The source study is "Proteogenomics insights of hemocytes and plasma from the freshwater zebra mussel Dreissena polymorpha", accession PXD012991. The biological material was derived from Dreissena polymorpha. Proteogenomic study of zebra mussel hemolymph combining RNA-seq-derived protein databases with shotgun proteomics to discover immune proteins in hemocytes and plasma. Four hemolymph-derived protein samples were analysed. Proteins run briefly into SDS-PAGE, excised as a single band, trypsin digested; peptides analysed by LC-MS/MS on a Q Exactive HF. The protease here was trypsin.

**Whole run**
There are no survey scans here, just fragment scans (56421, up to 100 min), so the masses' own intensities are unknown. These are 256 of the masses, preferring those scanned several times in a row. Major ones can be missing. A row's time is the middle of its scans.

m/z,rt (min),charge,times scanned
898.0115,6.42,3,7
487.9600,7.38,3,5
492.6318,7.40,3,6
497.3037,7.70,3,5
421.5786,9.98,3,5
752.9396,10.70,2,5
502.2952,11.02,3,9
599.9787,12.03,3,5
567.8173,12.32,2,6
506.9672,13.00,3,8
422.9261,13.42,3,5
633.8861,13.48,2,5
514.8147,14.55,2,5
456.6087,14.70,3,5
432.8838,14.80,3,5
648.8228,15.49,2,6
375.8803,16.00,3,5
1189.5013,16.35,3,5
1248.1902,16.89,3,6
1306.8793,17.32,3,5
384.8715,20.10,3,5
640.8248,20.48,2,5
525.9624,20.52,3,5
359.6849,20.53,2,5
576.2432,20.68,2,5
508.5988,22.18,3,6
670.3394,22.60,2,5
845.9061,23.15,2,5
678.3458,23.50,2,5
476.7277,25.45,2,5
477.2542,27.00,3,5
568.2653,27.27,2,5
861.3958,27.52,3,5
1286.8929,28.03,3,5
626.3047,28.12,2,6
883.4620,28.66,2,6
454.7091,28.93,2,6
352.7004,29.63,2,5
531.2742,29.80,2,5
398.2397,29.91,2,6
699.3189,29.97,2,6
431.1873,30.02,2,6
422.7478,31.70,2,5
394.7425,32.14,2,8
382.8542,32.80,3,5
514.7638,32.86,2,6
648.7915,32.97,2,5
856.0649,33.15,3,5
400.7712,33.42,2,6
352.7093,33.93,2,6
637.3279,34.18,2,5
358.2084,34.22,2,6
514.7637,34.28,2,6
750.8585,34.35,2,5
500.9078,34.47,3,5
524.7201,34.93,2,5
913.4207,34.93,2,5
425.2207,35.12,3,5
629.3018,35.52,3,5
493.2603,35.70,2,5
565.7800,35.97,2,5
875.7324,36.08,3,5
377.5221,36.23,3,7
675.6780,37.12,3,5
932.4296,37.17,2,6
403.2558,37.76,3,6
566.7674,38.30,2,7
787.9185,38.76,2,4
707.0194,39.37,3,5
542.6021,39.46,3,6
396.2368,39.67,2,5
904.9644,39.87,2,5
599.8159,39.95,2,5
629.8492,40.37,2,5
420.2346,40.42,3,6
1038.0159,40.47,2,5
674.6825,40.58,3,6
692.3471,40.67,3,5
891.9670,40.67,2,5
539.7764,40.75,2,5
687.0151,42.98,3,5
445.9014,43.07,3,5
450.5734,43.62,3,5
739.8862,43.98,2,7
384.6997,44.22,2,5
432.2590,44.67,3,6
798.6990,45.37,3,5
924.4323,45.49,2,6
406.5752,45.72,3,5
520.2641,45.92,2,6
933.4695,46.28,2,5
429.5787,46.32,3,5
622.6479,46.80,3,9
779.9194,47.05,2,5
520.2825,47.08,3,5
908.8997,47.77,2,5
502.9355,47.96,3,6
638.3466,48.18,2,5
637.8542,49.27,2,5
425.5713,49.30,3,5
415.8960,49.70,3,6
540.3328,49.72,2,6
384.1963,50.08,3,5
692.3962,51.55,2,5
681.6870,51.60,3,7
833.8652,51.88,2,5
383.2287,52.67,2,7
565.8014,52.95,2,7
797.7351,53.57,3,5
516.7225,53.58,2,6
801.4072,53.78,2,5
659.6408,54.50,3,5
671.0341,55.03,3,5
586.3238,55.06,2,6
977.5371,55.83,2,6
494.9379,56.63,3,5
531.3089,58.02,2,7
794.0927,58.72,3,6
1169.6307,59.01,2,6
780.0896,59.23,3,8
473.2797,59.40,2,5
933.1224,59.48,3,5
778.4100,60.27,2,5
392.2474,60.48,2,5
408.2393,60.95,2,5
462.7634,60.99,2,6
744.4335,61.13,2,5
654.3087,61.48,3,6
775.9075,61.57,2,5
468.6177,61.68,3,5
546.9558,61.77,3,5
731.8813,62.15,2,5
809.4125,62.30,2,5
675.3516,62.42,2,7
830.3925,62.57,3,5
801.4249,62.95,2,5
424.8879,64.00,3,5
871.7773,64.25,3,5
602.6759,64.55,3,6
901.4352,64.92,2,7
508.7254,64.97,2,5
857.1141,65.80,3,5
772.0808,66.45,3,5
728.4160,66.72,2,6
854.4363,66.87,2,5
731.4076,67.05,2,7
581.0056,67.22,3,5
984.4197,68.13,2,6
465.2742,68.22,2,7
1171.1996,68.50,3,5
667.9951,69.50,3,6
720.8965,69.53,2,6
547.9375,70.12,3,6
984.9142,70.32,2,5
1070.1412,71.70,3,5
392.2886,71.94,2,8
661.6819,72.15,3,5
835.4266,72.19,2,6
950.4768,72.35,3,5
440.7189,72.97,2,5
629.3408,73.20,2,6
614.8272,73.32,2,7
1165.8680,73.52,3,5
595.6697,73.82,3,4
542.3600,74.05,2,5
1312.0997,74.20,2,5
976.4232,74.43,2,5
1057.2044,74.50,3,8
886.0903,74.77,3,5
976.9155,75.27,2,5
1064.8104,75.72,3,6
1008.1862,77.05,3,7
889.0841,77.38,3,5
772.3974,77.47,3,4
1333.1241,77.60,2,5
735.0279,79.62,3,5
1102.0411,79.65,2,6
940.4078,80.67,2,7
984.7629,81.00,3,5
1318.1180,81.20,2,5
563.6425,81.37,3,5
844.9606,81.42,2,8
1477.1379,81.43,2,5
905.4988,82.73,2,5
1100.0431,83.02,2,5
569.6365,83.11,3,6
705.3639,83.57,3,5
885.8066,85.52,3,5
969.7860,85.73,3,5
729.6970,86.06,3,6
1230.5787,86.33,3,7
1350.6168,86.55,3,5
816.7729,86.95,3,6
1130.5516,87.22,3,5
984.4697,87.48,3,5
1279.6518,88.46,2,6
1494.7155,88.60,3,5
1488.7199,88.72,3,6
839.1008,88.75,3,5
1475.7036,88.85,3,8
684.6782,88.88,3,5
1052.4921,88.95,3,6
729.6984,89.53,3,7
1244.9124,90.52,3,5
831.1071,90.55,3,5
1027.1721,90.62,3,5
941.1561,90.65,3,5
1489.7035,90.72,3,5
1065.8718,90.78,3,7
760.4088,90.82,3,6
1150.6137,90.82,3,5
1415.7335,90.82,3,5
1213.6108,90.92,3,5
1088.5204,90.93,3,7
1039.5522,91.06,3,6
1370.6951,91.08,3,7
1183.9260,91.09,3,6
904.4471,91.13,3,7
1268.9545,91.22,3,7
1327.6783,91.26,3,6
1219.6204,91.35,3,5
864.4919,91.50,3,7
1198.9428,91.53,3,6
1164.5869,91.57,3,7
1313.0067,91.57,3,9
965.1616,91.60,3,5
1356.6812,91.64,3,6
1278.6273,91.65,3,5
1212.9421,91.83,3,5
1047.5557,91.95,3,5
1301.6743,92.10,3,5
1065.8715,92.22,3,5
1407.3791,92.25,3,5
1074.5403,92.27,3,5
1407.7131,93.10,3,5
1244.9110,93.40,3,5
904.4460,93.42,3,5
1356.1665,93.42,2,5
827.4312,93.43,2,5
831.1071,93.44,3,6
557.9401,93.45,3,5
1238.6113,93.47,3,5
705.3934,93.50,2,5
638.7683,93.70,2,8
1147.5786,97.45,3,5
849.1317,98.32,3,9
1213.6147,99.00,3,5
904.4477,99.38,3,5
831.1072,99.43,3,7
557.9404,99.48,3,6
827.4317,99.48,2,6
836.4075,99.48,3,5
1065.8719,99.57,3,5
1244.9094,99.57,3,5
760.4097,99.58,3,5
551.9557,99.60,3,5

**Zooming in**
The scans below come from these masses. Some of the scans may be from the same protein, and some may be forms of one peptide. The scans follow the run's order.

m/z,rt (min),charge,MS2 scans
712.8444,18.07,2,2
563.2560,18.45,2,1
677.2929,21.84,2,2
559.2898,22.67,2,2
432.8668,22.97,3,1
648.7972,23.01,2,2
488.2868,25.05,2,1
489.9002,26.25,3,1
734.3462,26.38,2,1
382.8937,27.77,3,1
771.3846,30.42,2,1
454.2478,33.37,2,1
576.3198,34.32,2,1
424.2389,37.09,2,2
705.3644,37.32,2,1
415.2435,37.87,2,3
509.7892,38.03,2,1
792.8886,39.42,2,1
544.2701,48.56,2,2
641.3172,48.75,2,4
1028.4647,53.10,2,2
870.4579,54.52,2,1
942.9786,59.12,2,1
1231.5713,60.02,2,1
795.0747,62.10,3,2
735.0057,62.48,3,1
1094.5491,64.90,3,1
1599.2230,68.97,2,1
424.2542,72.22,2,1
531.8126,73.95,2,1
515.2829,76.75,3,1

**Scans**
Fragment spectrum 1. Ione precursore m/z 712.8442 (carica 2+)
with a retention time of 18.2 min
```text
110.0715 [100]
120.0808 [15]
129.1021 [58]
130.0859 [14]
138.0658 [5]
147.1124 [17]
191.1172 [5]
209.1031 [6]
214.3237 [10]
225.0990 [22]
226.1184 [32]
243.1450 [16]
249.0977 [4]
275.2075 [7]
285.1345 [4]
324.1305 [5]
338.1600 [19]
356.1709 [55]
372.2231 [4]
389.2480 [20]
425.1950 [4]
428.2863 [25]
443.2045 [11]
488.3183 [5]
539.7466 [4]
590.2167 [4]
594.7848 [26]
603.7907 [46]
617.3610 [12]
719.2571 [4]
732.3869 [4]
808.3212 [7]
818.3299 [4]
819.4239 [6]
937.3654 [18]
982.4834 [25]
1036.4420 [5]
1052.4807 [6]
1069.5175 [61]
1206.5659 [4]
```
Assignments: 147.1124 y1 | 275.2075 y2 | 389.2480 y3 | 488.3183 y4 | 617.3610 y5 | 732.3869 y6 | 819.4239 y7 | 982.4834 y8 | 1069.5175 y9 | 1206.5659 y10 | 603.7907 y10++ | 356.1709 b3 | 443.2045 b4 | 808.3212 b7 | 937.3654 b8 | 1036.4420 b9 | 129.1021 y1-H2O | 130.0859 y1-NH3 | 372.2231 y3-NH3 | 1052.4807 y9-NH3 | 594.7848 y10-H2O++ | 338.1600 b3-H2O | 425.1950 b4-H2O | 191.1172 a2 | 209.1031 int. AH | 225.0990 int. HS | 243.1450 int. NK | 110.0715 immonium H | 120.0808 immonium F
Best hit: FAHSYSDEVNKK
Estimated probability: 99%
From: Protein disulfide-isomerase (DPMN_114495, A0A9D4QRL5)

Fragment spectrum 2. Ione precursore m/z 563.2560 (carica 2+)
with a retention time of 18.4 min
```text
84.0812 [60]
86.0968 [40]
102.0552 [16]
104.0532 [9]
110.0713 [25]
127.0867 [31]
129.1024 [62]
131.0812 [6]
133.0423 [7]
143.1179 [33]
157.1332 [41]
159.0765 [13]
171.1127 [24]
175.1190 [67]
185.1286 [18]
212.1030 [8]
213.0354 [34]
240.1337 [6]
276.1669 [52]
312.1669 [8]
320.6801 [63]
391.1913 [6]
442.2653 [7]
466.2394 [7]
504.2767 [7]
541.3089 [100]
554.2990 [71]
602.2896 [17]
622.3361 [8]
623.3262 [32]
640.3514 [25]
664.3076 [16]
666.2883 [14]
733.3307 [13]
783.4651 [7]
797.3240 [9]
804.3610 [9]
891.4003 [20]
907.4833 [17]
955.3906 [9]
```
Assignments: 175.1190 y1 | 666.2883 y5 | 797.3240 y6 | 955.3906 y8 | 171.1127 b2 | 804.3610 b8 | 602.2896 y5-CH4SO | 733.3307 y6-CH4SO | 891.4003 y8-CH4SO | 240.1337 b3-H2O | 143.1179 a2 | 102.0552 immonium E | 104.0532 immonium M
Best hit: VASAMNTEM[+15.9949]R
Estimated probability: 90%
Lower-ranked matches: VASAM[+15.9949]NTEMR (5%)
From: Protein disulfide-isomerase (DPMN_114495, A0A9D4QRL5)

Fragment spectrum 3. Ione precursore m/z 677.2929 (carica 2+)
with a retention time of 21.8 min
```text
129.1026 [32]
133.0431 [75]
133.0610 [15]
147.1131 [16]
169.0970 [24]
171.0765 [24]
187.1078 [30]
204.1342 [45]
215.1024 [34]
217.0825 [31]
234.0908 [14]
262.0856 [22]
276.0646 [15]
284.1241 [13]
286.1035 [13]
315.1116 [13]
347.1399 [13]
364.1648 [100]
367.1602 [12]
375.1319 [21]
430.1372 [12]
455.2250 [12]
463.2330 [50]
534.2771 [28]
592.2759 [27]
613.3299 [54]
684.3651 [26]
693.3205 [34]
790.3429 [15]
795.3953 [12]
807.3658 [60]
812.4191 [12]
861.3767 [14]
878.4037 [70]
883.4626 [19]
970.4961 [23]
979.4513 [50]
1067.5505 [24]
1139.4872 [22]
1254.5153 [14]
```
Assignments: 147.1131 y1 | 204.1342 y2 | 364.1648 y3 | 463.2330 y4 | 592.2759 y5 | 693.3205 y6 | 807.3658 y7 | 878.4037 y8 | 979.4513 y9 | 1139.4872 y10 | 1254.5153 y11 | 215.1024 b2 | 375.1319 b3 | 129.1026 y1-H2O | 790.3429 y7-NH3 | 861.3767 y8-NH3 | 187.1078 a2 | 347.1399 a3 | 234.0908 int. C[+57.0215]T-CO | 262.0856 int. C[+57.0215]T | 276.0646 int. DC[+57.0215] | 133.0431 immonium C(cam)
Best hit: VDC[+57.0215]TANTEVC[+57.0215]GK
Estimated probability: 99%
From: Protein disulfide-isomerase (DPMN_114495, A0A9D4QRL5)
Probable second peptide in the scan: TDAPSAQAPSGPQK (2+, m/z 677.84): 217.0825 b2 | 613.3299 y6 | 684.3651 y7 | 883.4626 y9 | 970.4961 y10 | 1067.5505 y11

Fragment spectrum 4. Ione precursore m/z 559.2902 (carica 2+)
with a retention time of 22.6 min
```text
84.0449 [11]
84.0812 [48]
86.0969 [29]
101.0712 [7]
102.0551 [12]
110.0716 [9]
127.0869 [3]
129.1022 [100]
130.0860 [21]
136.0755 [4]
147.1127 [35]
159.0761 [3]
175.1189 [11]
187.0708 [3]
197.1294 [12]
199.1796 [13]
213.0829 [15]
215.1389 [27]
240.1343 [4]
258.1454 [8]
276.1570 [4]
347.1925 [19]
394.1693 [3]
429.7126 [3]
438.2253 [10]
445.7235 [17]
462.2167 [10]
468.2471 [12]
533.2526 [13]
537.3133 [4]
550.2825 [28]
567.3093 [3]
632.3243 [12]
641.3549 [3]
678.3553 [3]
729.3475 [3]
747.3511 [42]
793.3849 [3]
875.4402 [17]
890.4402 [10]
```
Assignments: 147.1127 y1 | 276.1570 y2 | 347.1925 y3 | 462.2167 y4 | 533.2526 y5 | 632.3243 y6 | 747.3511 y7 | 875.4402 y8 | 438.2253 y8++ | 129.1022 y1-H2O | 130.0860 y1-NH3 | 258.1454 y2-H2O | 729.3475 y7-H2O | 429.7126 y8-NH3++ | 468.2471 b4-H2O | 567.3093 b5-H2O | 102.0551 a1 | 215.1389 a2 | 550.2825 p-H2O++ | 159.0761 int. AD-CO | 187.0708 int. AD | 84.0449 immonium E-H2O | 84.0812 immonium K-NH3 | 86.0969 immonium L/I
Best hit: ELKDVADAEK
Estimated probability: 99%
From: Protein disulfide-isomerase (DPMN_114495, A0A9D4QRL5)

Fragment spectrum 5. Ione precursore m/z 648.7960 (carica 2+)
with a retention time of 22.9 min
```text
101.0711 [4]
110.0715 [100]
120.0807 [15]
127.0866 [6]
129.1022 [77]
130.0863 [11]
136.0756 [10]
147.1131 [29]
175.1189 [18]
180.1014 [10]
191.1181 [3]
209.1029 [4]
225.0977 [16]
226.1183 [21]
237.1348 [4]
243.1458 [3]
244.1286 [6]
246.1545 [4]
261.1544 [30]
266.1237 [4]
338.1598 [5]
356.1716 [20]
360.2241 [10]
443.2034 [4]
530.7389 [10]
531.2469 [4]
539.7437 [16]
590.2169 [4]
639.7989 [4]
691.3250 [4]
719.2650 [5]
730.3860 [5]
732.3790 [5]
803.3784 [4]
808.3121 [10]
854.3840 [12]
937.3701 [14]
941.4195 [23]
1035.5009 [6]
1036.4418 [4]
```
Against scan 1, this peptide measures about 128.10 Da lighter. Recurring here: that scan's b3, b4, b8, b9 and y1. Moved by the same mass: scan 1's y3 to 261.1544 (y2 here), y4 to 360.2241 (y3 here), y7 to 691.3250 (y6 here), y8 to 854.3840 (y7 here), y9 to 941.4195 (y8 here).
Assignments: 147.1131 y1 | 261.1544 y2 | 360.2241 y3 | 691.3250 y6 | 854.3840 y7 | 941.4195 y8 | 539.7437 y9++ | 356.1716 b3 | 443.2034 b4 | 937.3701 b8 | 1036.4418 b9 | 129.1022 y1-H2O | 130.0863 y1-NH3 | 243.1458 y2-H2O | 244.1286 y2-NH3 | 530.7389 y9-H2O++ | 338.1598 b3-H2O | 191.1181 a2 | 209.1029 int. AH | 225.0977 int. HS | 110.0715 immonium H | 120.0807 immonium F | 136.0756 immonium Y
Best hit: FAHSYSDEVNK
Estimated probability: 99%
From: Protein disulfide-isomerase (DPMN_114495, A0A9D4QRL5)

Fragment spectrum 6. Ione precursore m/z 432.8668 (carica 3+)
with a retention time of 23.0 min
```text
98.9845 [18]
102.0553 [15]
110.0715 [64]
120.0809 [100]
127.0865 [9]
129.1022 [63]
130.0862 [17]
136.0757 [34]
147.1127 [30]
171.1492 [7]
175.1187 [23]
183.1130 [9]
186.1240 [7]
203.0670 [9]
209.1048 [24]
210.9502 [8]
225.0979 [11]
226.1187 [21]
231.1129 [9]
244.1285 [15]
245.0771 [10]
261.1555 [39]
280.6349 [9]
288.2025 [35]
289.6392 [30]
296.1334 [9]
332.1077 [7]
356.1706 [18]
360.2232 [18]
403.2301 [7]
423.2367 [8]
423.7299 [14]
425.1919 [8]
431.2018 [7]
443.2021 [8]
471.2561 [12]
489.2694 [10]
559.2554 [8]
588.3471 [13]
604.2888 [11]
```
Same neutral mass as scan 5, in a different charge state and at about the same time. Recurring here: that scan's b3, b4, y1, y2 and y3.
Assignments: 147.1127 y1 | 261.1555 y2 | 360.2232 y3 | 489.2694 y4 | 604.2888 y5 | 356.1706 b3 | 443.2021 b4 | 129.1022 y1-H2O | 130.0862 y1-NH3 | 244.1285 y2-NH3 | 471.2561 y4-H2O | 425.1919 b4-H2O | 203.0670 int. SD | 209.1048 int. AH | 225.0979 int. HS | 245.0771 int. DE | 296.1334 int. AHS | 332.1077 int. SDE | 102.0553 immonium E | 110.0715 immonium H | 120.0809 immonium F | 136.0757 immonium Y
Best hit: FAHSYSDEVNK
Estimated probability: 99%
From: Protein disulfide-isomerase (DPMN_114495, A0A9D4QRL5)

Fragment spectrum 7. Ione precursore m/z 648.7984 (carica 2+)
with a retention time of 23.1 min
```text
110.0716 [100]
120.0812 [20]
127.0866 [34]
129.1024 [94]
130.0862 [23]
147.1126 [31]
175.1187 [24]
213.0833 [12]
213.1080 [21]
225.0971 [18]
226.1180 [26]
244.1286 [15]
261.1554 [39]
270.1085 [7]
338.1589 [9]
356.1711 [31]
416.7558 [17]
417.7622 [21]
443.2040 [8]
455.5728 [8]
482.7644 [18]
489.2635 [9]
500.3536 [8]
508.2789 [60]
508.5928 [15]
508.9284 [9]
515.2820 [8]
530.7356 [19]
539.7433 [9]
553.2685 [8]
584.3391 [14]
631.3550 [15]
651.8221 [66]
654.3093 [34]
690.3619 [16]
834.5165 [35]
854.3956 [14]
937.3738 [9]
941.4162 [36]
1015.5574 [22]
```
The same neutral mass as scan 6, at another charge and at about the same time. The peaks in common include that scan's b3, b4, y1, y2 and y4.
Assignments: 147.1126 y1 | 261.1554 y2 | 489.2635 y4 | 854.3956 y7 | 941.4162 y8 | 539.7433 y9++ | 356.1711 b3 | 443.2040 b4 | 937.3738 b8 | 129.1024 y1-H2O | 130.0862 y1-NH3 | 244.1286 y2-NH3 | 530.7356 y9-H2O++ | 338.1589 b3-H2O | 110.0716 immonium H | 120.0812 immonium F
Best hit: FAHSYSDEVNK
Estimated probability: 99%
From: Protein disulfide-isomerase (DPMN_114495, A0A9D4QRL5)

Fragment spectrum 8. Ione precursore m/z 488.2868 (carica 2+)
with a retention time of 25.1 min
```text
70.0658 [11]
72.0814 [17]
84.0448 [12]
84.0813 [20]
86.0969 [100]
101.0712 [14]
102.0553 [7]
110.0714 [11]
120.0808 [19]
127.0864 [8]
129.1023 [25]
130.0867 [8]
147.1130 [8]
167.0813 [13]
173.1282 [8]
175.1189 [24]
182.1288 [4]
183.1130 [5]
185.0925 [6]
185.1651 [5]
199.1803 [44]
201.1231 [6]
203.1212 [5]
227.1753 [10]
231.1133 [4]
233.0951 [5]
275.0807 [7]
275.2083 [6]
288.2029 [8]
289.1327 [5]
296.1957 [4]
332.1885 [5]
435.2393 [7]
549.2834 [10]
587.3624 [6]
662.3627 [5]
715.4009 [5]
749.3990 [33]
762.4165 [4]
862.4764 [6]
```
Assignments: 147.1130 y1 | 275.2083 y2 | 435.2393 y3 | 549.2834 y4 | 662.3627 y5 | 749.3990 y6 | 862.4764 y7 | 227.1753 b2 | 129.1023 y1-H2O | 130.0867 y1-NH3 | 296.1957 b3-H2O | 199.1803 a2 | 173.1282 int. LS-CO | 183.1130 int. LS-H2O | 201.1231 int. LS | 275.0807 int. NC[+57.0215] | 289.1327 int. C[+57.0215]K | 84.0813 immonium K-NH3 | 86.0969 immonium L/I
Best hit: LLSINC[+57.0215]KK
Estimated probability: 99%
From: Secreted protein (DPMN_123999, A0A9D4GVC5)

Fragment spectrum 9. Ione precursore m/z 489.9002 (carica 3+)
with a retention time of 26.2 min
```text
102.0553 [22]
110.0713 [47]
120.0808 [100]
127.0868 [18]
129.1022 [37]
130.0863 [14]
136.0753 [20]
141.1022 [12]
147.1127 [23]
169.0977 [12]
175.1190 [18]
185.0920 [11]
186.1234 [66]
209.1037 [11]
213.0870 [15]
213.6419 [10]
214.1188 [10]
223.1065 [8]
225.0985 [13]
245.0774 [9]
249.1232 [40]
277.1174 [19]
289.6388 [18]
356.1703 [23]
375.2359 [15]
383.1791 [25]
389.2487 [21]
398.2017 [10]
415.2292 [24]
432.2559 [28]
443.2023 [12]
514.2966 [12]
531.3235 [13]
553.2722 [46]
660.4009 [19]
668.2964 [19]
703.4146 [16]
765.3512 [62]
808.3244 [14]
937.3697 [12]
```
Compared with scan 1, the neutral mass is about 43.00 Da heavier. Shared peaks include that scan's b3, b4, b7, b8 and y1. Moved by the same mass: that scan's y3 to 432.2559, y4 to 531.3235.
Assignments: 147.1127 y1 | 432.2559 y3 | 531.3235 y4 | 356.1703 b3 | 443.2023 b4 | 808.3244 b7 | 937.3697 b8 | 129.1022 y1-H2O | 130.0863 y1-NH3 | 415.2292 y3-NH3 | 514.2966 y4-NH3 | 102.0553 immonium E | 110.0713 immonium H | 120.0808 immonium F | 136.0753 immonium Y
Best hit: FAHSYSDEVNK[+43.0058]K
Estimated probability: 90%
From: Protein disulfide-isomerase (DPMN_114495, A0A9D4QRL5)

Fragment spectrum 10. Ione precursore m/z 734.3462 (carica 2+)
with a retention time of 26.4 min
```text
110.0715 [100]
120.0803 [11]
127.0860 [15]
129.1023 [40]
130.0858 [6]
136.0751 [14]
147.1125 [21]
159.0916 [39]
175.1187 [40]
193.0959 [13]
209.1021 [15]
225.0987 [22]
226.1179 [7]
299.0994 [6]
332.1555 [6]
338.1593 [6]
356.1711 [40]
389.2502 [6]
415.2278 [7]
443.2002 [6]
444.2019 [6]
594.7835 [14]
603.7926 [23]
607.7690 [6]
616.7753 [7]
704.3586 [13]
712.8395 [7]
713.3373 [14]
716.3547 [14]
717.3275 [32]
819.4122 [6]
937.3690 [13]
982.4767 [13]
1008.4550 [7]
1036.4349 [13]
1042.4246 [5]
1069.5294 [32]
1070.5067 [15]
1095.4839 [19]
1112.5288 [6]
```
Assignments: 147.1125 y1 | 1112.5288 y9 | 356.1711 b3 | 443.2002 b4 | 937.3690 b8 | 1036.4349 b9 | 129.1023 y1-H2O | 130.0858 y1-NH3 | 415.2278 y3-NH3 | 1008.4550 y8-NH3 | 1095.4839 y9-NH3 | 616.7753 y10-NH3++ | 338.1593 b3-H2O | 209.1021 int. AH | 225.0987 int. HS | 110.0715 immonium H | 120.0803 immonium F | 136.0751 immonium Y
Best hit: FAHSYSDEVNK[+43.0058]K
Estimated probability: 40%
From: Protein disulfide-isomerase (DPMN_114495, A0A9D4QRL5), if the peptide is right

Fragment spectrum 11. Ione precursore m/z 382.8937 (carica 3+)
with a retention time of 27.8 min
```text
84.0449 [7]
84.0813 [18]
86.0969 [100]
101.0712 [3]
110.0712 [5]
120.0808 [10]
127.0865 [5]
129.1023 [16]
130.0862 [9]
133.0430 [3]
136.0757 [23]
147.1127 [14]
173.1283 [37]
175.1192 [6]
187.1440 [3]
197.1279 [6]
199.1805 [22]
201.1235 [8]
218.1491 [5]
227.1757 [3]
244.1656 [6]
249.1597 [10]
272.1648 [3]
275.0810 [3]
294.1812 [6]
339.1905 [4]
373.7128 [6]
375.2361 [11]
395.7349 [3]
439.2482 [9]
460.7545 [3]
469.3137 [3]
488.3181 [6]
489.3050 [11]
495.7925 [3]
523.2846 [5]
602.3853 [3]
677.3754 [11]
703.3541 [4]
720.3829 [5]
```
Assignments: no ion series assigned
Best hit: no reliable match

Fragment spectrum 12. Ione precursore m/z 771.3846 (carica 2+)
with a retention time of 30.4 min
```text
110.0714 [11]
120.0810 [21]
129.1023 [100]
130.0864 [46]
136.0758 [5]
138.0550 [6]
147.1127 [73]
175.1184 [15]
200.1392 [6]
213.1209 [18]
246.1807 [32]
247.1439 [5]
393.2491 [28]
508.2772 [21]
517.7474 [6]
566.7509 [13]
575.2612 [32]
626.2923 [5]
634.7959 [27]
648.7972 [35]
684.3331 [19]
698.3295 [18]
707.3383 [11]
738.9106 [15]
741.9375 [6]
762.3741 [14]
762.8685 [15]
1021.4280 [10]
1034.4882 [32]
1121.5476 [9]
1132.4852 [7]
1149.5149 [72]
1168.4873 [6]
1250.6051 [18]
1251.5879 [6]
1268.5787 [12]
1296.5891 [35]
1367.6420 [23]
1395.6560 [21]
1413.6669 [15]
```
Assignments: 147.1127 y1 | 246.1807 y2 | 393.2491 y3 | 508.2772 y4 | 1121.5476 y10 | 1250.6051 y11 | 1413.6669 y12 | 707.3383 y12++ | 1034.4882 b9 | 517.7474 b9++ | 1149.5149 b10 | 575.2612 b10++ | 1296.5891 b11 | 648.7972 b11++ | 1395.6560 b12 | 698.3295 b12++ | 129.1023 y1-H2O | 130.0864 y1-NH3 | 1132.4852 b10-NH3 | 566.7509 b10-NH3++ | 762.3741 p-H2O++ | 762.8685 p-NH3++ | 247.1439 int. FV | 120.0810 immonium F | 136.0758 immonium Y
Best hit: KYEGGREVDDFVK
Estimated probability: 99%
From: Protein disulfide-isomerase (DPMN_114495, A0A9D4QRL5)

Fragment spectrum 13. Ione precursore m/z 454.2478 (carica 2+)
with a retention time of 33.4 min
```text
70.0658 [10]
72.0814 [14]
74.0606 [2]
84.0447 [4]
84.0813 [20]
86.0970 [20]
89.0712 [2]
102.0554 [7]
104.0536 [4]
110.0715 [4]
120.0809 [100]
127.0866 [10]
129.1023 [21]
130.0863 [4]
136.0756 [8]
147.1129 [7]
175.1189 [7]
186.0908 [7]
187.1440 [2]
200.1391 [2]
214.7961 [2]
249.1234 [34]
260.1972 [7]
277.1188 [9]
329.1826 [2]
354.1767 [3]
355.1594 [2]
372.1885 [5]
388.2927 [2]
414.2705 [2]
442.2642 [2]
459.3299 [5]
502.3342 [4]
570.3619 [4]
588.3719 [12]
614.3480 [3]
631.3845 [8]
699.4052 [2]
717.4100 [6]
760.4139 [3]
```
Assignments: 147.1129 y1 | 260.1972 y2 | 388.2927 y3 | 459.3299 y4 | 588.3719 y5 | 717.4100 y6 | 129.1023 y1-H2O | 130.0863 y1-NH3 | 570.3619 y5-H2O | 699.4052 y6-H2O | 372.1885 b6-H2O++ | 200.1391 int. AK | 329.1826 int. EAK | 442.2642 int. EAKL | 84.0447 immonium E-H2O | 84.0813 immonium K-NH3 | 86.0970 immonium L/I | 102.0554 immonium E | 120.0809 immonium F
Best hit: [+43.0058]-FEEAKLK
Estimated probability: 85%
From: Protein disulfide-isomerase (DPMN_114495, A0A9D4QRL5)

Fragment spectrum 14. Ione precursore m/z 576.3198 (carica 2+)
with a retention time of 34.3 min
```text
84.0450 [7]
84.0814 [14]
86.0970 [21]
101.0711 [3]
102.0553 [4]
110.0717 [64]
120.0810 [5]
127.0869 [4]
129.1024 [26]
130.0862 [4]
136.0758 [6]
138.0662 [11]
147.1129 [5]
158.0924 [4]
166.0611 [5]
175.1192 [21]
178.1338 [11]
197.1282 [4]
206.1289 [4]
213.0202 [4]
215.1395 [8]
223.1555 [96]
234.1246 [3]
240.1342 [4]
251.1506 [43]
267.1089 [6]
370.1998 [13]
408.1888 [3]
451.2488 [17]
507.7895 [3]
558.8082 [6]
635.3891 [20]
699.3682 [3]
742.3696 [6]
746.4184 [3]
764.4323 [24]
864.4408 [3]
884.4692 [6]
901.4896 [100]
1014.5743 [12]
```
Assignments: 175.1192 y1 | 901.4896 y7 | 451.2488 y7++ | 1014.5743 y8 | 507.7895 y8++ | 251.1506 b2 | 864.4408 b7 | 158.0924 y1-NH3 | 884.4692 y7-NH3 | 223.1555 a2 | 84.0450 immonium E-H2O | 86.0970 immonium L/I | 102.0553 immonium E | 110.0717 immonium H
Best hit: HLWANELIR
Estimated probability: 60%
From: Uncharacterized protein (DPMN_092165, A0A9D4L3E7), if the peptide is right

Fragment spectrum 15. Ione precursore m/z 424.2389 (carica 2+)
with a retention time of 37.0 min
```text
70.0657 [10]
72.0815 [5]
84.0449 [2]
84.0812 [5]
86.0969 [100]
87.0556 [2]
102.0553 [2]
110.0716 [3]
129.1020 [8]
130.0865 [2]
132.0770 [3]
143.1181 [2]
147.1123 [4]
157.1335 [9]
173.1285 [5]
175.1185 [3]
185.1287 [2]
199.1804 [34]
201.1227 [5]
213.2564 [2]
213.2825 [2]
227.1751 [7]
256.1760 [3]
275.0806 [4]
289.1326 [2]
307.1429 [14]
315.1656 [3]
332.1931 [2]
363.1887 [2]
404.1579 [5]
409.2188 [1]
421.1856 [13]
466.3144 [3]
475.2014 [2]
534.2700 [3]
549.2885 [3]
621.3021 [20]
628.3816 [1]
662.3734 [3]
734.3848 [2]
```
Relative to scan 8, this peptide measures about 128.10 Da lighter. Shared peaks include that scan's b2 and y1. Shifted by that mass: scan 8's y3 to 307.1429 (y2 here), y4 to 421.1856 (y3 here), y5 to 534.2700 (y4 here), y6 to 621.3021 (y5 here), y7 to 734.3848 (y6 here).
Assignments: 147.1123 y1 | 307.1429 y2 | 421.1856 y3 | 534.2700 y4 | 621.3021 y5 | 734.3848 y6 | 227.1751 b2 | 129.1020 y1-H2O | 130.0865 y1-NH3 | 289.1326 y2-H2O | 404.1579 y3-NH3 | 199.1804 a2 | 173.1285 int. LS-CO | 201.1227 int. LS | 275.0806 int. NC[+57.0215] | 315.1656 int. SIN | 84.0812 immonium K-NH3 | 86.0969 immonium L/I | 87.0556 immonium N
Best hit: LLSINC[+57.0215]K
Estimated probability: 99%
From: Secreted protein (DPMN_123999, A0A9D4GVC5)

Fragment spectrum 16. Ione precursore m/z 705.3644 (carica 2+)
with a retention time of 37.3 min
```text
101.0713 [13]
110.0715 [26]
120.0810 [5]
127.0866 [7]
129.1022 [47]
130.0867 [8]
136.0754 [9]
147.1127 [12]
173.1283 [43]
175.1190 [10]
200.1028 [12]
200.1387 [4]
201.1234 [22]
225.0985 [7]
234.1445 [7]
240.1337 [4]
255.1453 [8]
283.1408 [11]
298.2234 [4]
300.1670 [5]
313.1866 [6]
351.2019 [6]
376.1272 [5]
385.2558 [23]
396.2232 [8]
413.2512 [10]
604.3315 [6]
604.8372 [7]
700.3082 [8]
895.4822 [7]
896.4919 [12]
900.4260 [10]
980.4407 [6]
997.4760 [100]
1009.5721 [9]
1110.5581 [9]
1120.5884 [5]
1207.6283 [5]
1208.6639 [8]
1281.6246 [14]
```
Assignments: 175.1190 y1 | 700.3082 y5 | 900.4260 y7 | 997.4760 y8 | 1110.5581 y9 | 1281.6246 y11 | 300.1670 b3 | 413.2512 b4 | 283.1408 b3-NH3 | 396.2232 b4-NH3 | 385.2558 a4 | 136.0754 immonium Y
Best hit: KGNLPSITC[+57.0215]TYR
Estimated probability: 99%
From: Secreted protein (DPMN_123999, A0A9D4GVC5)

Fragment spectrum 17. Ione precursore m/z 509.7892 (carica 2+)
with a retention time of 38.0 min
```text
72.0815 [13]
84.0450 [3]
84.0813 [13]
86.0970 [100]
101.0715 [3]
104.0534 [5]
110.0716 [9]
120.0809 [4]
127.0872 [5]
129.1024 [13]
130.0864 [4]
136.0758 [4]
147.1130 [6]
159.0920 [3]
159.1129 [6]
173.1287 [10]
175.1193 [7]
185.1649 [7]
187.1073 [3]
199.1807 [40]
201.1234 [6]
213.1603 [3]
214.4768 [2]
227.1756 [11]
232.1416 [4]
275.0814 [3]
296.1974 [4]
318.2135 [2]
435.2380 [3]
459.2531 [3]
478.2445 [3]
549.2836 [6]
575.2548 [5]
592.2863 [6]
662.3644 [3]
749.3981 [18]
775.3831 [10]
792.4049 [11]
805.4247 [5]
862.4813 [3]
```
Against scan 8, the neutral mass is about 43.00 Da heavier. Shared peaks include that scan's b2 and y1. Shifted by that mass: that scan's y2 to 318.2135, y3 to 478.2445, y4 to 592.2863, y6 to 792.4049.
Assignments: 147.1130 y1 | 318.2135 y2 | 478.2445 y3 | 592.2863 y4 | 792.4049 y6 | 227.1756 b2 | 129.1024 y1-H2O | 130.0864 y1-NH3 | 775.3831 y6-NH3 | 296.1974 b3-H2O | 199.1807 a2 | 173.1287 int. LS-CO | 201.1234 int. LS | 275.0814 int. NC[+57.0215] | 84.0813 immonium K-NH3 | 86.0970 immonium L/I
Best hit: LLSINC[+57.0215]K[+43.0058]K
Estimated probability: 90%
From: Secreted protein (DPMN_123999, A0A9D4GVC5)

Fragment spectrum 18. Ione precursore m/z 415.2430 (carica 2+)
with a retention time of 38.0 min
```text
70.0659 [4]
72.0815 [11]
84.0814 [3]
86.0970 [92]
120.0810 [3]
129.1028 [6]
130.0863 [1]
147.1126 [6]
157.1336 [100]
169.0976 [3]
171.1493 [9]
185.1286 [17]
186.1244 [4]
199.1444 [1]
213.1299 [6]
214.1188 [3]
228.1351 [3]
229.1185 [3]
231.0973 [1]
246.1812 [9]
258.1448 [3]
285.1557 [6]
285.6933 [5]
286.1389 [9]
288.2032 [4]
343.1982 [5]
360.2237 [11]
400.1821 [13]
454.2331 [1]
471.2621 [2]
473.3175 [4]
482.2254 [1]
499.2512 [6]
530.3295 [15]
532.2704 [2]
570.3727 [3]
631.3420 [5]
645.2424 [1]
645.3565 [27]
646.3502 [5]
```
Assignments: 147.1126 y1 | 246.1812 y2 | 360.2237 y3 | 530.3295 y5 | 645.3565 y6 | 185.1286 b2 | 129.1028 y1-H2O | 130.0863 y1-NH3 | 343.1982 y3-NH3 | 157.1336 a2 | 186.1244 int. NV-CO | 214.1188 int. NV | 228.1351 int. IN | 229.1185 int. LD | 285.1557 int. GIN | 286.1389 int. LDG | 400.1821 int. DGIN | 72.0815 immonium V | 84.0814 immonium K-NH3 | 86.0970 immonium L/I
Best hit: ALDGINVK
Estimated probability: 99%
From: Large ribosomal subunit protein P1 (DPMN_183119, A0A9D4DGM2)

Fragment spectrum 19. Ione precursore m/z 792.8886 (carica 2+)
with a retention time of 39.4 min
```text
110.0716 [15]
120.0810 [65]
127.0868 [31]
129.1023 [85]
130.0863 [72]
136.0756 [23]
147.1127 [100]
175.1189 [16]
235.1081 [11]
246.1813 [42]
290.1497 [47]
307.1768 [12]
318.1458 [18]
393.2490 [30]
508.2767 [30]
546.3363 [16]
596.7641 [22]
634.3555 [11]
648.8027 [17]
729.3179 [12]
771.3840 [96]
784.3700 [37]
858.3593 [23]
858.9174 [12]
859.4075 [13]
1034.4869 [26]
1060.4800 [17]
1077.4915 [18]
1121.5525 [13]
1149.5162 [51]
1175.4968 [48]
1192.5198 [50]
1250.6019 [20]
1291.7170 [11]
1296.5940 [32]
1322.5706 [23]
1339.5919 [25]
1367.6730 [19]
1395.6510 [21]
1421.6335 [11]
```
Compared with scan 12, the neutral mass is about 43.01 Da heavier. Shared peaks include scan 12's y1, y2, y3, y4, y10 and y11. Shifted by that mass, divided by the ion's charge: scan 12's b9 to 1077.4915, b10 to 1192.5198, b10++ to 596.7641, b11 to 1339.5919.
Assignments: 147.1127 y1 | 246.1813 y2 | 393.2490 y3 | 508.2767 y4 | 1121.5525 y10 | 1250.6019 y11 | 1077.4915 b9 | 1192.5198 b10 | 596.7641 b10++ | 1339.5919 b11 | 129.1023 y1-H2O | 130.0863 y1-NH3 | 1395.6510 y12-H2O | 318.1458 b2-NH3 | 1175.4968 b10-NH3 | 1322.5706 b11-NH3 | 1421.6335 b12-NH3 | 307.1768 a2 | 784.3700 p-NH3++ | 120.0810 immonium F | 136.0756 immonium Y
Best hit: K[+43.0058]YEGGREVDDFVK
Estimated probability: 85%
From: Protein disulfide-isomerase (DPMN_114495, A0A9D4QRL5)

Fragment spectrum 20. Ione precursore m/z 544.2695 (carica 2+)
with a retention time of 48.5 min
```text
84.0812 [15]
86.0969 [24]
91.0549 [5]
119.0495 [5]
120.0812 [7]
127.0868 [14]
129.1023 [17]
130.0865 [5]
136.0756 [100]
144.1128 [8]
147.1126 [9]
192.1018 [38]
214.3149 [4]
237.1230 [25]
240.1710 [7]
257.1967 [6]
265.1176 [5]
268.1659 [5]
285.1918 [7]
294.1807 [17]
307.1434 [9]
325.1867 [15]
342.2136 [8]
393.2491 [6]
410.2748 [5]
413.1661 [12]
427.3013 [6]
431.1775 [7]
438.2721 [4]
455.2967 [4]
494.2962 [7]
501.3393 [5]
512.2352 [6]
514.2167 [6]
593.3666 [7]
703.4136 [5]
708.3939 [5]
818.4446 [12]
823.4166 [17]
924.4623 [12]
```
Assignments: 147.1126 y1 | 294.1807 y2 | 393.2491 y3 | 494.2962 y4 | 593.3666 y5 | 708.3939 y6 | 823.4166 y7 | 924.4623 y8 | 265.1176 b2 | 129.1023 y1-H2O | 130.0865 y1-NH3 | 237.1230 a2 | 431.1775 int. TDDV | 84.0812 immonium K-NH3 | 120.0812 immonium F | 136.0756 immonium Y
Best hit: YTDDVTVFK
Estimated probability: 99%
From: Protein disulfide-isomerase (DPMN_114495, A0A9D4QRL5)

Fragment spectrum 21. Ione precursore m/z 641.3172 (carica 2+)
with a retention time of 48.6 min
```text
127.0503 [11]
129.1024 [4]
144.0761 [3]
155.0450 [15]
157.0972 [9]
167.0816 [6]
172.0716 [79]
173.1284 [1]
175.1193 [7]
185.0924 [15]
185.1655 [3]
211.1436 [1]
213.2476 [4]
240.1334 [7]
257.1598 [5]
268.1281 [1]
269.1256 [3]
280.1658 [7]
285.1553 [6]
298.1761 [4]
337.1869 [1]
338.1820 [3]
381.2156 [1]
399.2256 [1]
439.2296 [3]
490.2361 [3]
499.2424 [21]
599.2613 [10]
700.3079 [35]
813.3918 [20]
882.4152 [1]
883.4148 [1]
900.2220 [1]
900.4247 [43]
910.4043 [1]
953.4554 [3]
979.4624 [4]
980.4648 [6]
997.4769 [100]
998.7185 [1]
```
Relative to scan 16, this peptide measures about 128.09 Da lighter. Shared peaks include scan 16's y1, y5, y7 and y8. Shifted by that mass: scan 16's b3 to 172.0716 (b2 here), b4 to 285.1553 (b3 here).
Assignments: 175.1193 y1 | 338.1820 y2 | 439.2296 y3 | 599.2613 y4 | 700.3079 y5 | 813.3918 y6 | 900.4247 y7 | 997.4769 y8 | 499.2424 y8++ | 172.0716 b2 | 285.1553 b3 | 882.4152 y7-H2O | 979.4624 y8-H2O | 490.2361 y8-H2O++ | 155.0450 b2-NH3 | 268.1281 b3-NH3 | 144.0761 a2 | 257.1598 a3 | 157.0972 int. PS-CO | 167.0816 int. PS-H2O | 185.0924 int. PS | 211.1436 int. LP | 280.1658 int. LPS-H2O | 298.1761 int. LPS | 399.2256 int. PSIT
Best hit: GNLPSITC[+57.0215]TYR
Estimated probability: 99%
From: Secreted protein (DPMN_123999, A0A9D4GVC5)

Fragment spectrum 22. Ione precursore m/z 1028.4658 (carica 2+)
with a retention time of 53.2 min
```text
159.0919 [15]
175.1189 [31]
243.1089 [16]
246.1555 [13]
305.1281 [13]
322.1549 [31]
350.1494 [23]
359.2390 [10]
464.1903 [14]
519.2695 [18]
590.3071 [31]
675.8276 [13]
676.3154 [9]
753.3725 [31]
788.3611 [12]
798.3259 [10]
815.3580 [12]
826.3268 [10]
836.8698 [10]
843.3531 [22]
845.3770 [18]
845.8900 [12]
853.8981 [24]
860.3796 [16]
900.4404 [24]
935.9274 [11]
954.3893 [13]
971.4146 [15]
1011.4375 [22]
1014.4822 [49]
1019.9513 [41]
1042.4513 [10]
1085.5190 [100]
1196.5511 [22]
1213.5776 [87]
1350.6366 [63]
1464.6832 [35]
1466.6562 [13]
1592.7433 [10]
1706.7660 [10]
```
Assignments: 175.1189 y1 | 246.1555 y2 | 359.2390 y3 | 519.2695 y4 | 590.3071 y5 | 753.3725 y6 | 900.4404 y7 | 1014.4822 y8 | 1085.5190 y9 | 1213.5776 y10 | 1350.6366 y11 | 675.8276 y11++ | 1464.6832 y12 | 1592.7433 y13 | 1706.7660 y14 | 853.8981 y14++ | 350.1494 b2 | 464.1903 b3 | 843.3531 b6 | 971.4146 b7 | 1042.4513 b8 | 1196.5511 y10-NH3 | 788.3611 y13-NH3++ | 845.3770 y14-NH3++ | 826.3268 b6-NH3 | 954.3893 b7-NH3 | 322.1549 a2 | 815.3580 a6 | 1019.9513 p-NH3++ | 243.1089 int. NQ | 159.0919 immonium W
Best hit: WYNQNHQANFYAC[+57.0215]LAR
Estimated probability: 99%
From: Secreted protein (DPMN_123999, A0A9D4GVC5)

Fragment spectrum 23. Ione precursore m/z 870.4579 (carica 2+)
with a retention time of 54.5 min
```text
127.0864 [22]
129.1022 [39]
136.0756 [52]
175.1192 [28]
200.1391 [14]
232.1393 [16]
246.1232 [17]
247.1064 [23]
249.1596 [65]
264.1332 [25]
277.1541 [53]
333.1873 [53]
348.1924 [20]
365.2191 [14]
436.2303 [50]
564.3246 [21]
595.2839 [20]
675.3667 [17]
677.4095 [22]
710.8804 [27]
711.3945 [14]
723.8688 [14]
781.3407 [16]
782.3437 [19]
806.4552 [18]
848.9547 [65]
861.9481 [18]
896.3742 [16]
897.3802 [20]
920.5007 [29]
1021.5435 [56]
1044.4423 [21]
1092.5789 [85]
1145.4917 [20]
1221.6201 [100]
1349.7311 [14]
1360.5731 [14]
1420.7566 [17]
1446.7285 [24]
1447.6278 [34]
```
Assignments: no ion series assigned
Best hit: none found

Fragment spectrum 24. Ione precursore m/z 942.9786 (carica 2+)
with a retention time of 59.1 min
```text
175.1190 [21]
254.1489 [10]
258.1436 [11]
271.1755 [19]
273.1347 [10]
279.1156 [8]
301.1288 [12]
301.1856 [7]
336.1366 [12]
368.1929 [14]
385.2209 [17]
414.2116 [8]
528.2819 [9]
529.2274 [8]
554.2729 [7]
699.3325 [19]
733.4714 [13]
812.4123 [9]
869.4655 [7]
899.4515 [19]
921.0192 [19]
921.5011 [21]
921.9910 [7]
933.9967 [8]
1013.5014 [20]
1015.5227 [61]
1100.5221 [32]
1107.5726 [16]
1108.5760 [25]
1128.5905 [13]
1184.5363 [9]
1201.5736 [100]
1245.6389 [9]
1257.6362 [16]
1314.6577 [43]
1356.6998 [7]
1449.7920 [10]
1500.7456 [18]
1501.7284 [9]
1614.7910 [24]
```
Assignments: 175.1190 y1 | 529.2274 y4 | 699.3325 y6 | 812.4123 y7 | 899.4515 y8 | 1013.5014 y9 | 1100.5221 y10 | 1201.5736 y11 | 1314.6577 y12 | 1500.7456 y13 | 1614.7910 y14 | 271.1755 b2 | 385.2209 b3 | 1184.5363 y11-NH3 | 254.1489 b2-NH3 | 368.1929 b3-NH3 | 554.2729 b4-NH3 | 258.1436 int. SLG | 273.1347 int. NW-CO | 301.1288 int. NW | 414.2116 int. NWI
Best hit: VK[+43.0058]NWITSNSLGLC[+57.0215]GHR
Estimated probability: 50%
Lower-ranked matches: [+43.0058]-VKNWITSNSLGLC[+57.0215]GHR (35%)
From: Protein disulfide-isomerase (DPMN_114495, A0A9D4QRL5)

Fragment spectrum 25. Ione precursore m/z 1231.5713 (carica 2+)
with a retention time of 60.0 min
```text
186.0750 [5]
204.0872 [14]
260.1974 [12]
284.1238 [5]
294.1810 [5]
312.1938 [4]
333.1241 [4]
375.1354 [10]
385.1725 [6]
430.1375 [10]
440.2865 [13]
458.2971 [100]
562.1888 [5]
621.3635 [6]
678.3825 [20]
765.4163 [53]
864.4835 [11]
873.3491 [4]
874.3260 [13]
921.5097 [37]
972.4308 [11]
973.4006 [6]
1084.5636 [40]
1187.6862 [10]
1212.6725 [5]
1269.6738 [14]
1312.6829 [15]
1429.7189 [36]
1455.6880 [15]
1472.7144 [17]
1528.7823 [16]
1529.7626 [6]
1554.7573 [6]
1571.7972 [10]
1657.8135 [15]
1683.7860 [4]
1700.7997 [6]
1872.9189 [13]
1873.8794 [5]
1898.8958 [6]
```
Assignments: no ion series assigned
Best hit: unknown

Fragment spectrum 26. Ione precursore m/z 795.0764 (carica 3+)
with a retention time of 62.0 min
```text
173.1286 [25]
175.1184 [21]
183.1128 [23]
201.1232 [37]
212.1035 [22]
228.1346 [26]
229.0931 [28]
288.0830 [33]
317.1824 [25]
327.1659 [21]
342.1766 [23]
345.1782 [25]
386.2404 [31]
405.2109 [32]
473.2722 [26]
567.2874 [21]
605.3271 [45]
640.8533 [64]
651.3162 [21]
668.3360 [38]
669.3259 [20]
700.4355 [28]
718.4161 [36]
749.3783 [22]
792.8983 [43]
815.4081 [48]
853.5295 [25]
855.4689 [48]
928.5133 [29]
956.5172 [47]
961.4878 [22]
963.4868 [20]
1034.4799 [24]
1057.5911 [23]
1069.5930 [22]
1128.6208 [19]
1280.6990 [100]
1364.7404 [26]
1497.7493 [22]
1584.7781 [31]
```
Assignments: 405.2109 y4 | 605.3271 y6 | 718.4161 y7 | 855.4689 y8 | 956.5172 y9 | 1069.5930 y10 | 1280.6990 y12 | 640.8533 y12++ | 1497.7493 y14 | 749.3783 y14++ | 1584.7781 y15 | 792.8983 y15++ | 963.4868 y18++ | 201.1232 b2 | 345.1782 b4 | 183.1128 b2-H2O | 327.1659 b4-H2O | 668.3360 b7-H2O | 669.3259 b7-NH3 | 173.1286 a2 | 317.1824 a4 | 212.1035 int. PN | 228.1346 int. LN | 229.0931 int. NN | 342.1766 int. LNN
Best hit: ISSGLNNLSGC[+57.0215]PNLTHLSLSGNK
Estimated probability: 99%
From: Acidic leucine-rich nuclear phosphoprotein 32 family member A (DPMN_038395, A0A9D4ME62)

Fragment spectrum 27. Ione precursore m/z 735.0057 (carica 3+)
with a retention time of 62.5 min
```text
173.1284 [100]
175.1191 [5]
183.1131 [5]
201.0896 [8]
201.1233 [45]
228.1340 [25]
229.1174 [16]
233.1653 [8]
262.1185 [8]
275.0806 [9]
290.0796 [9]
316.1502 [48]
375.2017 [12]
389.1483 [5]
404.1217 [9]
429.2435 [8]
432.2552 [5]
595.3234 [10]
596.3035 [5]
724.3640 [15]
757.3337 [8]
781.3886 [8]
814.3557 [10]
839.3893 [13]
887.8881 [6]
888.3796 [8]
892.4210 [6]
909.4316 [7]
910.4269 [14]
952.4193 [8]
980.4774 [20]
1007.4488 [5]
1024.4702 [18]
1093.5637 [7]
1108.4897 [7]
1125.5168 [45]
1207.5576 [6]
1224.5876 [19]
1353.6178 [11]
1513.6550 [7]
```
Assignments: 432.2552 y3 | 595.3234 y4 | 724.3640 y5 | 839.3893 y6 | 910.4269 y7 | 1024.4702 y8 | 1125.5168 y9 | 1224.5876 y10 | 1353.6178 y11 | 1513.6550 y12 | 757.3337 y12++ | 814.3557 y13++ | 887.8881 y14++ | 201.1233 b2 | 316.1502 b3 | 892.4210 y7-H2O | 1007.4488 y8-NH3 | 1108.4897 y9-NH3 | 1207.5576 y10-NH3 | 183.1131 b2-H2O | 173.1284 a2 | 229.1174 int. LD | 262.1185 int. FN | 275.0806 int. NC[+57.0215] | 290.0796 int. C[+57.0215]E | 375.2017 int. LFN | 389.1483 int. C[+57.0215]EV | 404.1217 int. NC[+57.0215]E
Best hit: SLDLFNC[+57.0215]EVTNADEYREK
Estimated probability: 99%
From: Acidic leucine-rich nuclear phosphoprotein 32 family member A (DPMN_038395, A0A9D4ME62)

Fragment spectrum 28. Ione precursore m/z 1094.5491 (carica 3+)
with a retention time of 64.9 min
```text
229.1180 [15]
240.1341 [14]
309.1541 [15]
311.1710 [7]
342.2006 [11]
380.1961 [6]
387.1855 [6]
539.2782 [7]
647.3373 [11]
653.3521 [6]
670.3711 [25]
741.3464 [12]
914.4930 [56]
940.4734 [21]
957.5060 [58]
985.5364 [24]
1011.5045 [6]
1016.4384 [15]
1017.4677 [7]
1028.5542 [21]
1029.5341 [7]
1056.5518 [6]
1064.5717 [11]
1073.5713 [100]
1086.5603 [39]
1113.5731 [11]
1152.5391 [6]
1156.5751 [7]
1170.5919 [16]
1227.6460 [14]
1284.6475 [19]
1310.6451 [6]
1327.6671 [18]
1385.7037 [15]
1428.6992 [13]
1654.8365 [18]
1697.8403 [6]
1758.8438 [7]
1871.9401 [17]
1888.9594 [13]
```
Assignments: no ion series assigned
Best hit: not identified

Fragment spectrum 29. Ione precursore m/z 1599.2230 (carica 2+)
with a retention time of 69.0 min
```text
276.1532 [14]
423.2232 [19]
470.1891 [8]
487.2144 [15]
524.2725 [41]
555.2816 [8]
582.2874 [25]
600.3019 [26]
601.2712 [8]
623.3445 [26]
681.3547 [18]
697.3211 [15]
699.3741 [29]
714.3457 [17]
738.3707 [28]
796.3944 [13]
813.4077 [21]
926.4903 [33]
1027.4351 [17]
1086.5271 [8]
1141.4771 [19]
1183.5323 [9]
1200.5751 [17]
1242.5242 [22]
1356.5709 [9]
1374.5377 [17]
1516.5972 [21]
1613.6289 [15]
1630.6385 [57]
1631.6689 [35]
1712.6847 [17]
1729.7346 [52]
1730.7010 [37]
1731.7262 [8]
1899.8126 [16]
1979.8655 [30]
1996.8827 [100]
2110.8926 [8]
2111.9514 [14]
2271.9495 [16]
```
Assignments: 276.1532 y2 | 423.2232 y3 | 524.2725 y4 | 623.3445 y5 | 738.3707 y6 | 1027.4351 y8 | 1141.4771 y9 | 1242.5242 y10 | 1356.5709 y11 | 1516.5972 y12 | 1630.6385 y13 | 1729.7346 y14 | 1899.8126 y16 | 1996.8827 y17 | 2110.8926 y18 | 600.3019 b6 | 699.3741 b7 | 813.4077 b8 | 926.4903 b9 | 1086.5271 b10 | 1200.5751 b11 | 1613.6289 y13-NH3 | 1712.6847 y14-NH3 | 1979.8655 y17-NH3 | 582.2874 b6-H2O | 681.3547 b7-H2O | 796.3944 b8-NH3 | 1183.5323 b11-NH3
Best hit: VLSGDQVNLC[+57.0215]NPGIVNC[+57.0215]NTNC[+57.0215]EDVTFEK with an M+1 precursor
Estimated probability: 98%
From: Secreted protein (DPMN_123999, A0A9D4GVC5)

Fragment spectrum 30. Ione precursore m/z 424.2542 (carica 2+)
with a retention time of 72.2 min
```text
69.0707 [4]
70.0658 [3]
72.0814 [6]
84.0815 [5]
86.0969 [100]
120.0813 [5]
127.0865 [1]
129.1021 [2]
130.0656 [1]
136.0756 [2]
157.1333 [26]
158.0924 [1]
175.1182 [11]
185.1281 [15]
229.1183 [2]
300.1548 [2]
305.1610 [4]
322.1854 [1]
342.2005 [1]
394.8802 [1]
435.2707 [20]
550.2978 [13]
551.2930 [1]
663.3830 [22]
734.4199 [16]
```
Assignments: 175.1182 y1 | 322.1854 y2 | 435.2707 y3 | 550.2978 y4 | 663.3830 y5 | 734.4199 y6 | 185.1281 b2 | 158.0924 y1-NH3 | 305.1610 y2-NH3 | 157.1333 a2 | 229.1183 int. LD | 300.1548 int. ALD | 342.2005 int. LDL | 86.0969 immonium L/I | 120.0813 immonium F
Best hit: IALDLFR
Estimated probability: 95%
From: Mitochondrial glutamate carrier 2 (DPMN_044388, A0A9D4D5R0)

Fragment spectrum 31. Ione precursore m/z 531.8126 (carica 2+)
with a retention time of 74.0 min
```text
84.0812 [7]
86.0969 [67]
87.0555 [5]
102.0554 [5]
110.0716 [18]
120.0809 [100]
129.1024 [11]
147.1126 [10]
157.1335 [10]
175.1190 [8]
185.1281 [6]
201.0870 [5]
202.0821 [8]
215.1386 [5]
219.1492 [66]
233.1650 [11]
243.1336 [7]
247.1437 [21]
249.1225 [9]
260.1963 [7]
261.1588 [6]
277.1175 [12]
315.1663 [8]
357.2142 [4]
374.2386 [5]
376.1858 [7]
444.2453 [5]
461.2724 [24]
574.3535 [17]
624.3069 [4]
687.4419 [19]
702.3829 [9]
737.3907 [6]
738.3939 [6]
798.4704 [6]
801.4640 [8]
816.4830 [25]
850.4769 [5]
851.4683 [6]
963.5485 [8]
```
Assignments: 147.1126 y1 | 260.1963 y2 | 374.2386 y3 | 461.2724 y4 | 574.3535 y5 | 687.4419 y6 | 816.4830 y7 | 963.5485 y8 | 247.1437 b2 | 376.1858 b3 | 129.1024 y1-H2O | 357.2142 y3-NH3 | 444.2453 y4-NH3 | 798.4704 y7-H2O | 219.1492 a2 | 202.0821 int. SN | 215.1386 int. EL-CO | 243.1336 int. EL | 249.1225 int. FE-CO | 277.1175 int. FE | 315.1663 int. LSN | 84.0812 immonium K-NH3 | 86.0969 immonium L/I | 87.0555 immonium N | 102.0554 immonium E | 120.0809 immonium F
Best hit: VFELLSNLK
Estimated probability: 99%
From: Acidic leucine-rich nuclear phosphoprotein 32 family member A (DPMN_038395, A0A9D4ME62)

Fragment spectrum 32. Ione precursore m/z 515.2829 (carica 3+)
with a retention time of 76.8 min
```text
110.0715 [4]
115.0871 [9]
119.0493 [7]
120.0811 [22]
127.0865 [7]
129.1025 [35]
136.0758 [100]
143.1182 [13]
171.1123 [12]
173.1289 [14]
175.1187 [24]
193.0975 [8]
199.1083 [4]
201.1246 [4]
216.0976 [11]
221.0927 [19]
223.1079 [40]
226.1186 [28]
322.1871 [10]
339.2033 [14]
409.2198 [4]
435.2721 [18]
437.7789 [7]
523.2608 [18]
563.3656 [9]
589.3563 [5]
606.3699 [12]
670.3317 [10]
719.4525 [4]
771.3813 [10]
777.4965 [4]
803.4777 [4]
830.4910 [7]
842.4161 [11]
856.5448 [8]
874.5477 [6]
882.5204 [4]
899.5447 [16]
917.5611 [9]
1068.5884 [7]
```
Assignments: 175.1187 y1 | 322.1871 y2 | 435.2721 y3 | 606.3699 y4 | 719.4525 y5 | 917.5611 y7 | 221.0927 b2 | 589.3563 y4-NH3 | 803.4777 y6-NH3 | 899.5447 y7-H2O | 193.0975 a2 | 171.1123 int. PT-CO | 199.1083 int. PT | 120.0811 immonium F | 136.0758 immonium Y
Best hit: YGVSGYPTLK[+43.0058]IFR
Estimated probability: 80%
From: Protein disulfide-isomerase (DPMN_114495, A0A9D4QRL5), if the peptide is right

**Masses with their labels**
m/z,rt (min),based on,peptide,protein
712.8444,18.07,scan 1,FAHSYSDEVNKK,Protein disulfide-isomerase (A0A9D4QRL5)
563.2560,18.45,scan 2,VASAMNTEM[+15.9949]R (site uncertain),Protein disulfide-isomerase (A0A9D4QRL5)
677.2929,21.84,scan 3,VDC[+57.0215]TANTEVC[+57.0215]GK,Protein disulfide-isomerase (A0A9D4QRL5)
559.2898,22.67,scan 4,ELKDVADAEK,Protein disulfide-isomerase (A0A9D4QRL5)
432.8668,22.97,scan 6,FAHSYSDEVNK,Protein disulfide-isomerase (A0A9D4QRL5)
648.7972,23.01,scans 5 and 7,FAHSYSDEVNK,Protein disulfide-isomerase (A0A9D4QRL5)
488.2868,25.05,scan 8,LLSINC[+57.0215]KK,Secreted protein (A0A9D4GVC5)
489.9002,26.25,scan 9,FAHSYSDEVNK[+43.0058]K,Protein disulfide-isomerase (A0A9D4QRL5)
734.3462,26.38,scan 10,FAHSYSDEVNK[+43.0058]K (only a guess),"Protein disulfide-isomerase (A0A9D4QRL5), if the peptide is right"
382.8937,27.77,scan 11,unlabelled,-
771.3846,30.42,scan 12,KYEGGREVDDFVK,Protein disulfide-isomerase (A0A9D4QRL5)
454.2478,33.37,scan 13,[+43.0058]-FEEAKLK,Protein disulfide-isomerase (A0A9D4QRL5)
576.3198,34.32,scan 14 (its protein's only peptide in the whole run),HLWANELIR (uncertain),"Uncharacterized protein (A0A9D4L3E7), if the peptide is right (rests on one peptide)"
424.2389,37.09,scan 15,LLSINC[+57.0215]K,Secreted protein (A0A9D4GVC5)
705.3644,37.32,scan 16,KGNLPSITC[+57.0215]TYR,Secreted protein (A0A9D4GVC5)
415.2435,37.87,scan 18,ALDGINVK,Large ribosomal subunit protein P1 (A0A9D4DGM2)
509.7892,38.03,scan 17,LLSINC[+57.0215]K[+43.0058]K,Secreted protein (A0A9D4GVC5)
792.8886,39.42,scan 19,K[+43.0058]YEGGREVDDFVK,Protein disulfide-isomerase (A0A9D4QRL5)
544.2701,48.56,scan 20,YTDDVTVFK,Protein disulfide-isomerase (A0A9D4QRL5)
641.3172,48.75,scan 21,GNLPSITC[+57.0215]TYR,Secreted protein (A0A9D4GVC5)
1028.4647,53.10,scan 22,WYNQNHQANFYAC[+57.0215]LAR,Secreted protein (A0A9D4GVC5)
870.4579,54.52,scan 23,unlabelled,-
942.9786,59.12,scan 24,VK[+43.0058]NWITSNSLGLC[+57.0215]GHR (site uncertain),Protein disulfide-isomerase (A0A9D4QRL5)
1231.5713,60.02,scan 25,unlabelled,-
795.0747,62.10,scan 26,ISSGLNNLSGC[+57.0215]PNLTHLSLSGNK,Acidic leucine-rich nuclear phosphoprotein 32 family member A (A0A9D4ME62)
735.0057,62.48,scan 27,SLDLFNC[+57.0215]EVTNADEYREK,Acidic leucine-rich nuclear phosphoprotein 32 family member A (A0A9D4ME62)
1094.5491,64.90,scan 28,unlabelled,-
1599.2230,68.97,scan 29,VLSGDQVNLC[+57.0215]NPGIVNC[+57.0215]NTNC[+57.0215]EDVTFEK with an M+1 precursor,Secreted protein (A0A9D4GVC5)
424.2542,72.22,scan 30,IALDLFR,Mitochondrial glutamate carrier 2 (A0A9D4D5R0)
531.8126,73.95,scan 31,VFELLSNLK,Acidic leucine-rich nuclear phosphoprotein 32 family member A (A0A9D4ME62)
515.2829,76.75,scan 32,YGVSGYPTLK[+43.0058]IFR (uncertain),"Protein disulfide-isomerase (A0A9D4QRL5), if the peptide is right"

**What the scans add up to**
- Scans 1, 2, 3, 4, 5, 6, 7, 9, 12, 13, 19, 20 and 24: 9 peptides of Protein disulfide-isomerase (DPMN_114495, A0A9D4QRL5). These scans cover residues 75-86, 130-139, 165-186, 205-236 and 449-461 of its 488 residues. Scans 10 and 32 may belong here too.
- Scans 8, 15, 16, 17, 21, 22 and 29: 6 peptides of Secreted protein (DPMN_123999, A0A9D4GVC5). These scans cover residues 52-71 and 79-122 of its 144 residues.
- Scans 26, 27 and 31: 3 peptides of Acidic leucine-rich nuclear phosphoprotein 32 family member A (DPMN_038395, A0A9D4ME62). These scans cover residues 74-96 and 114-140 of its 275 residues.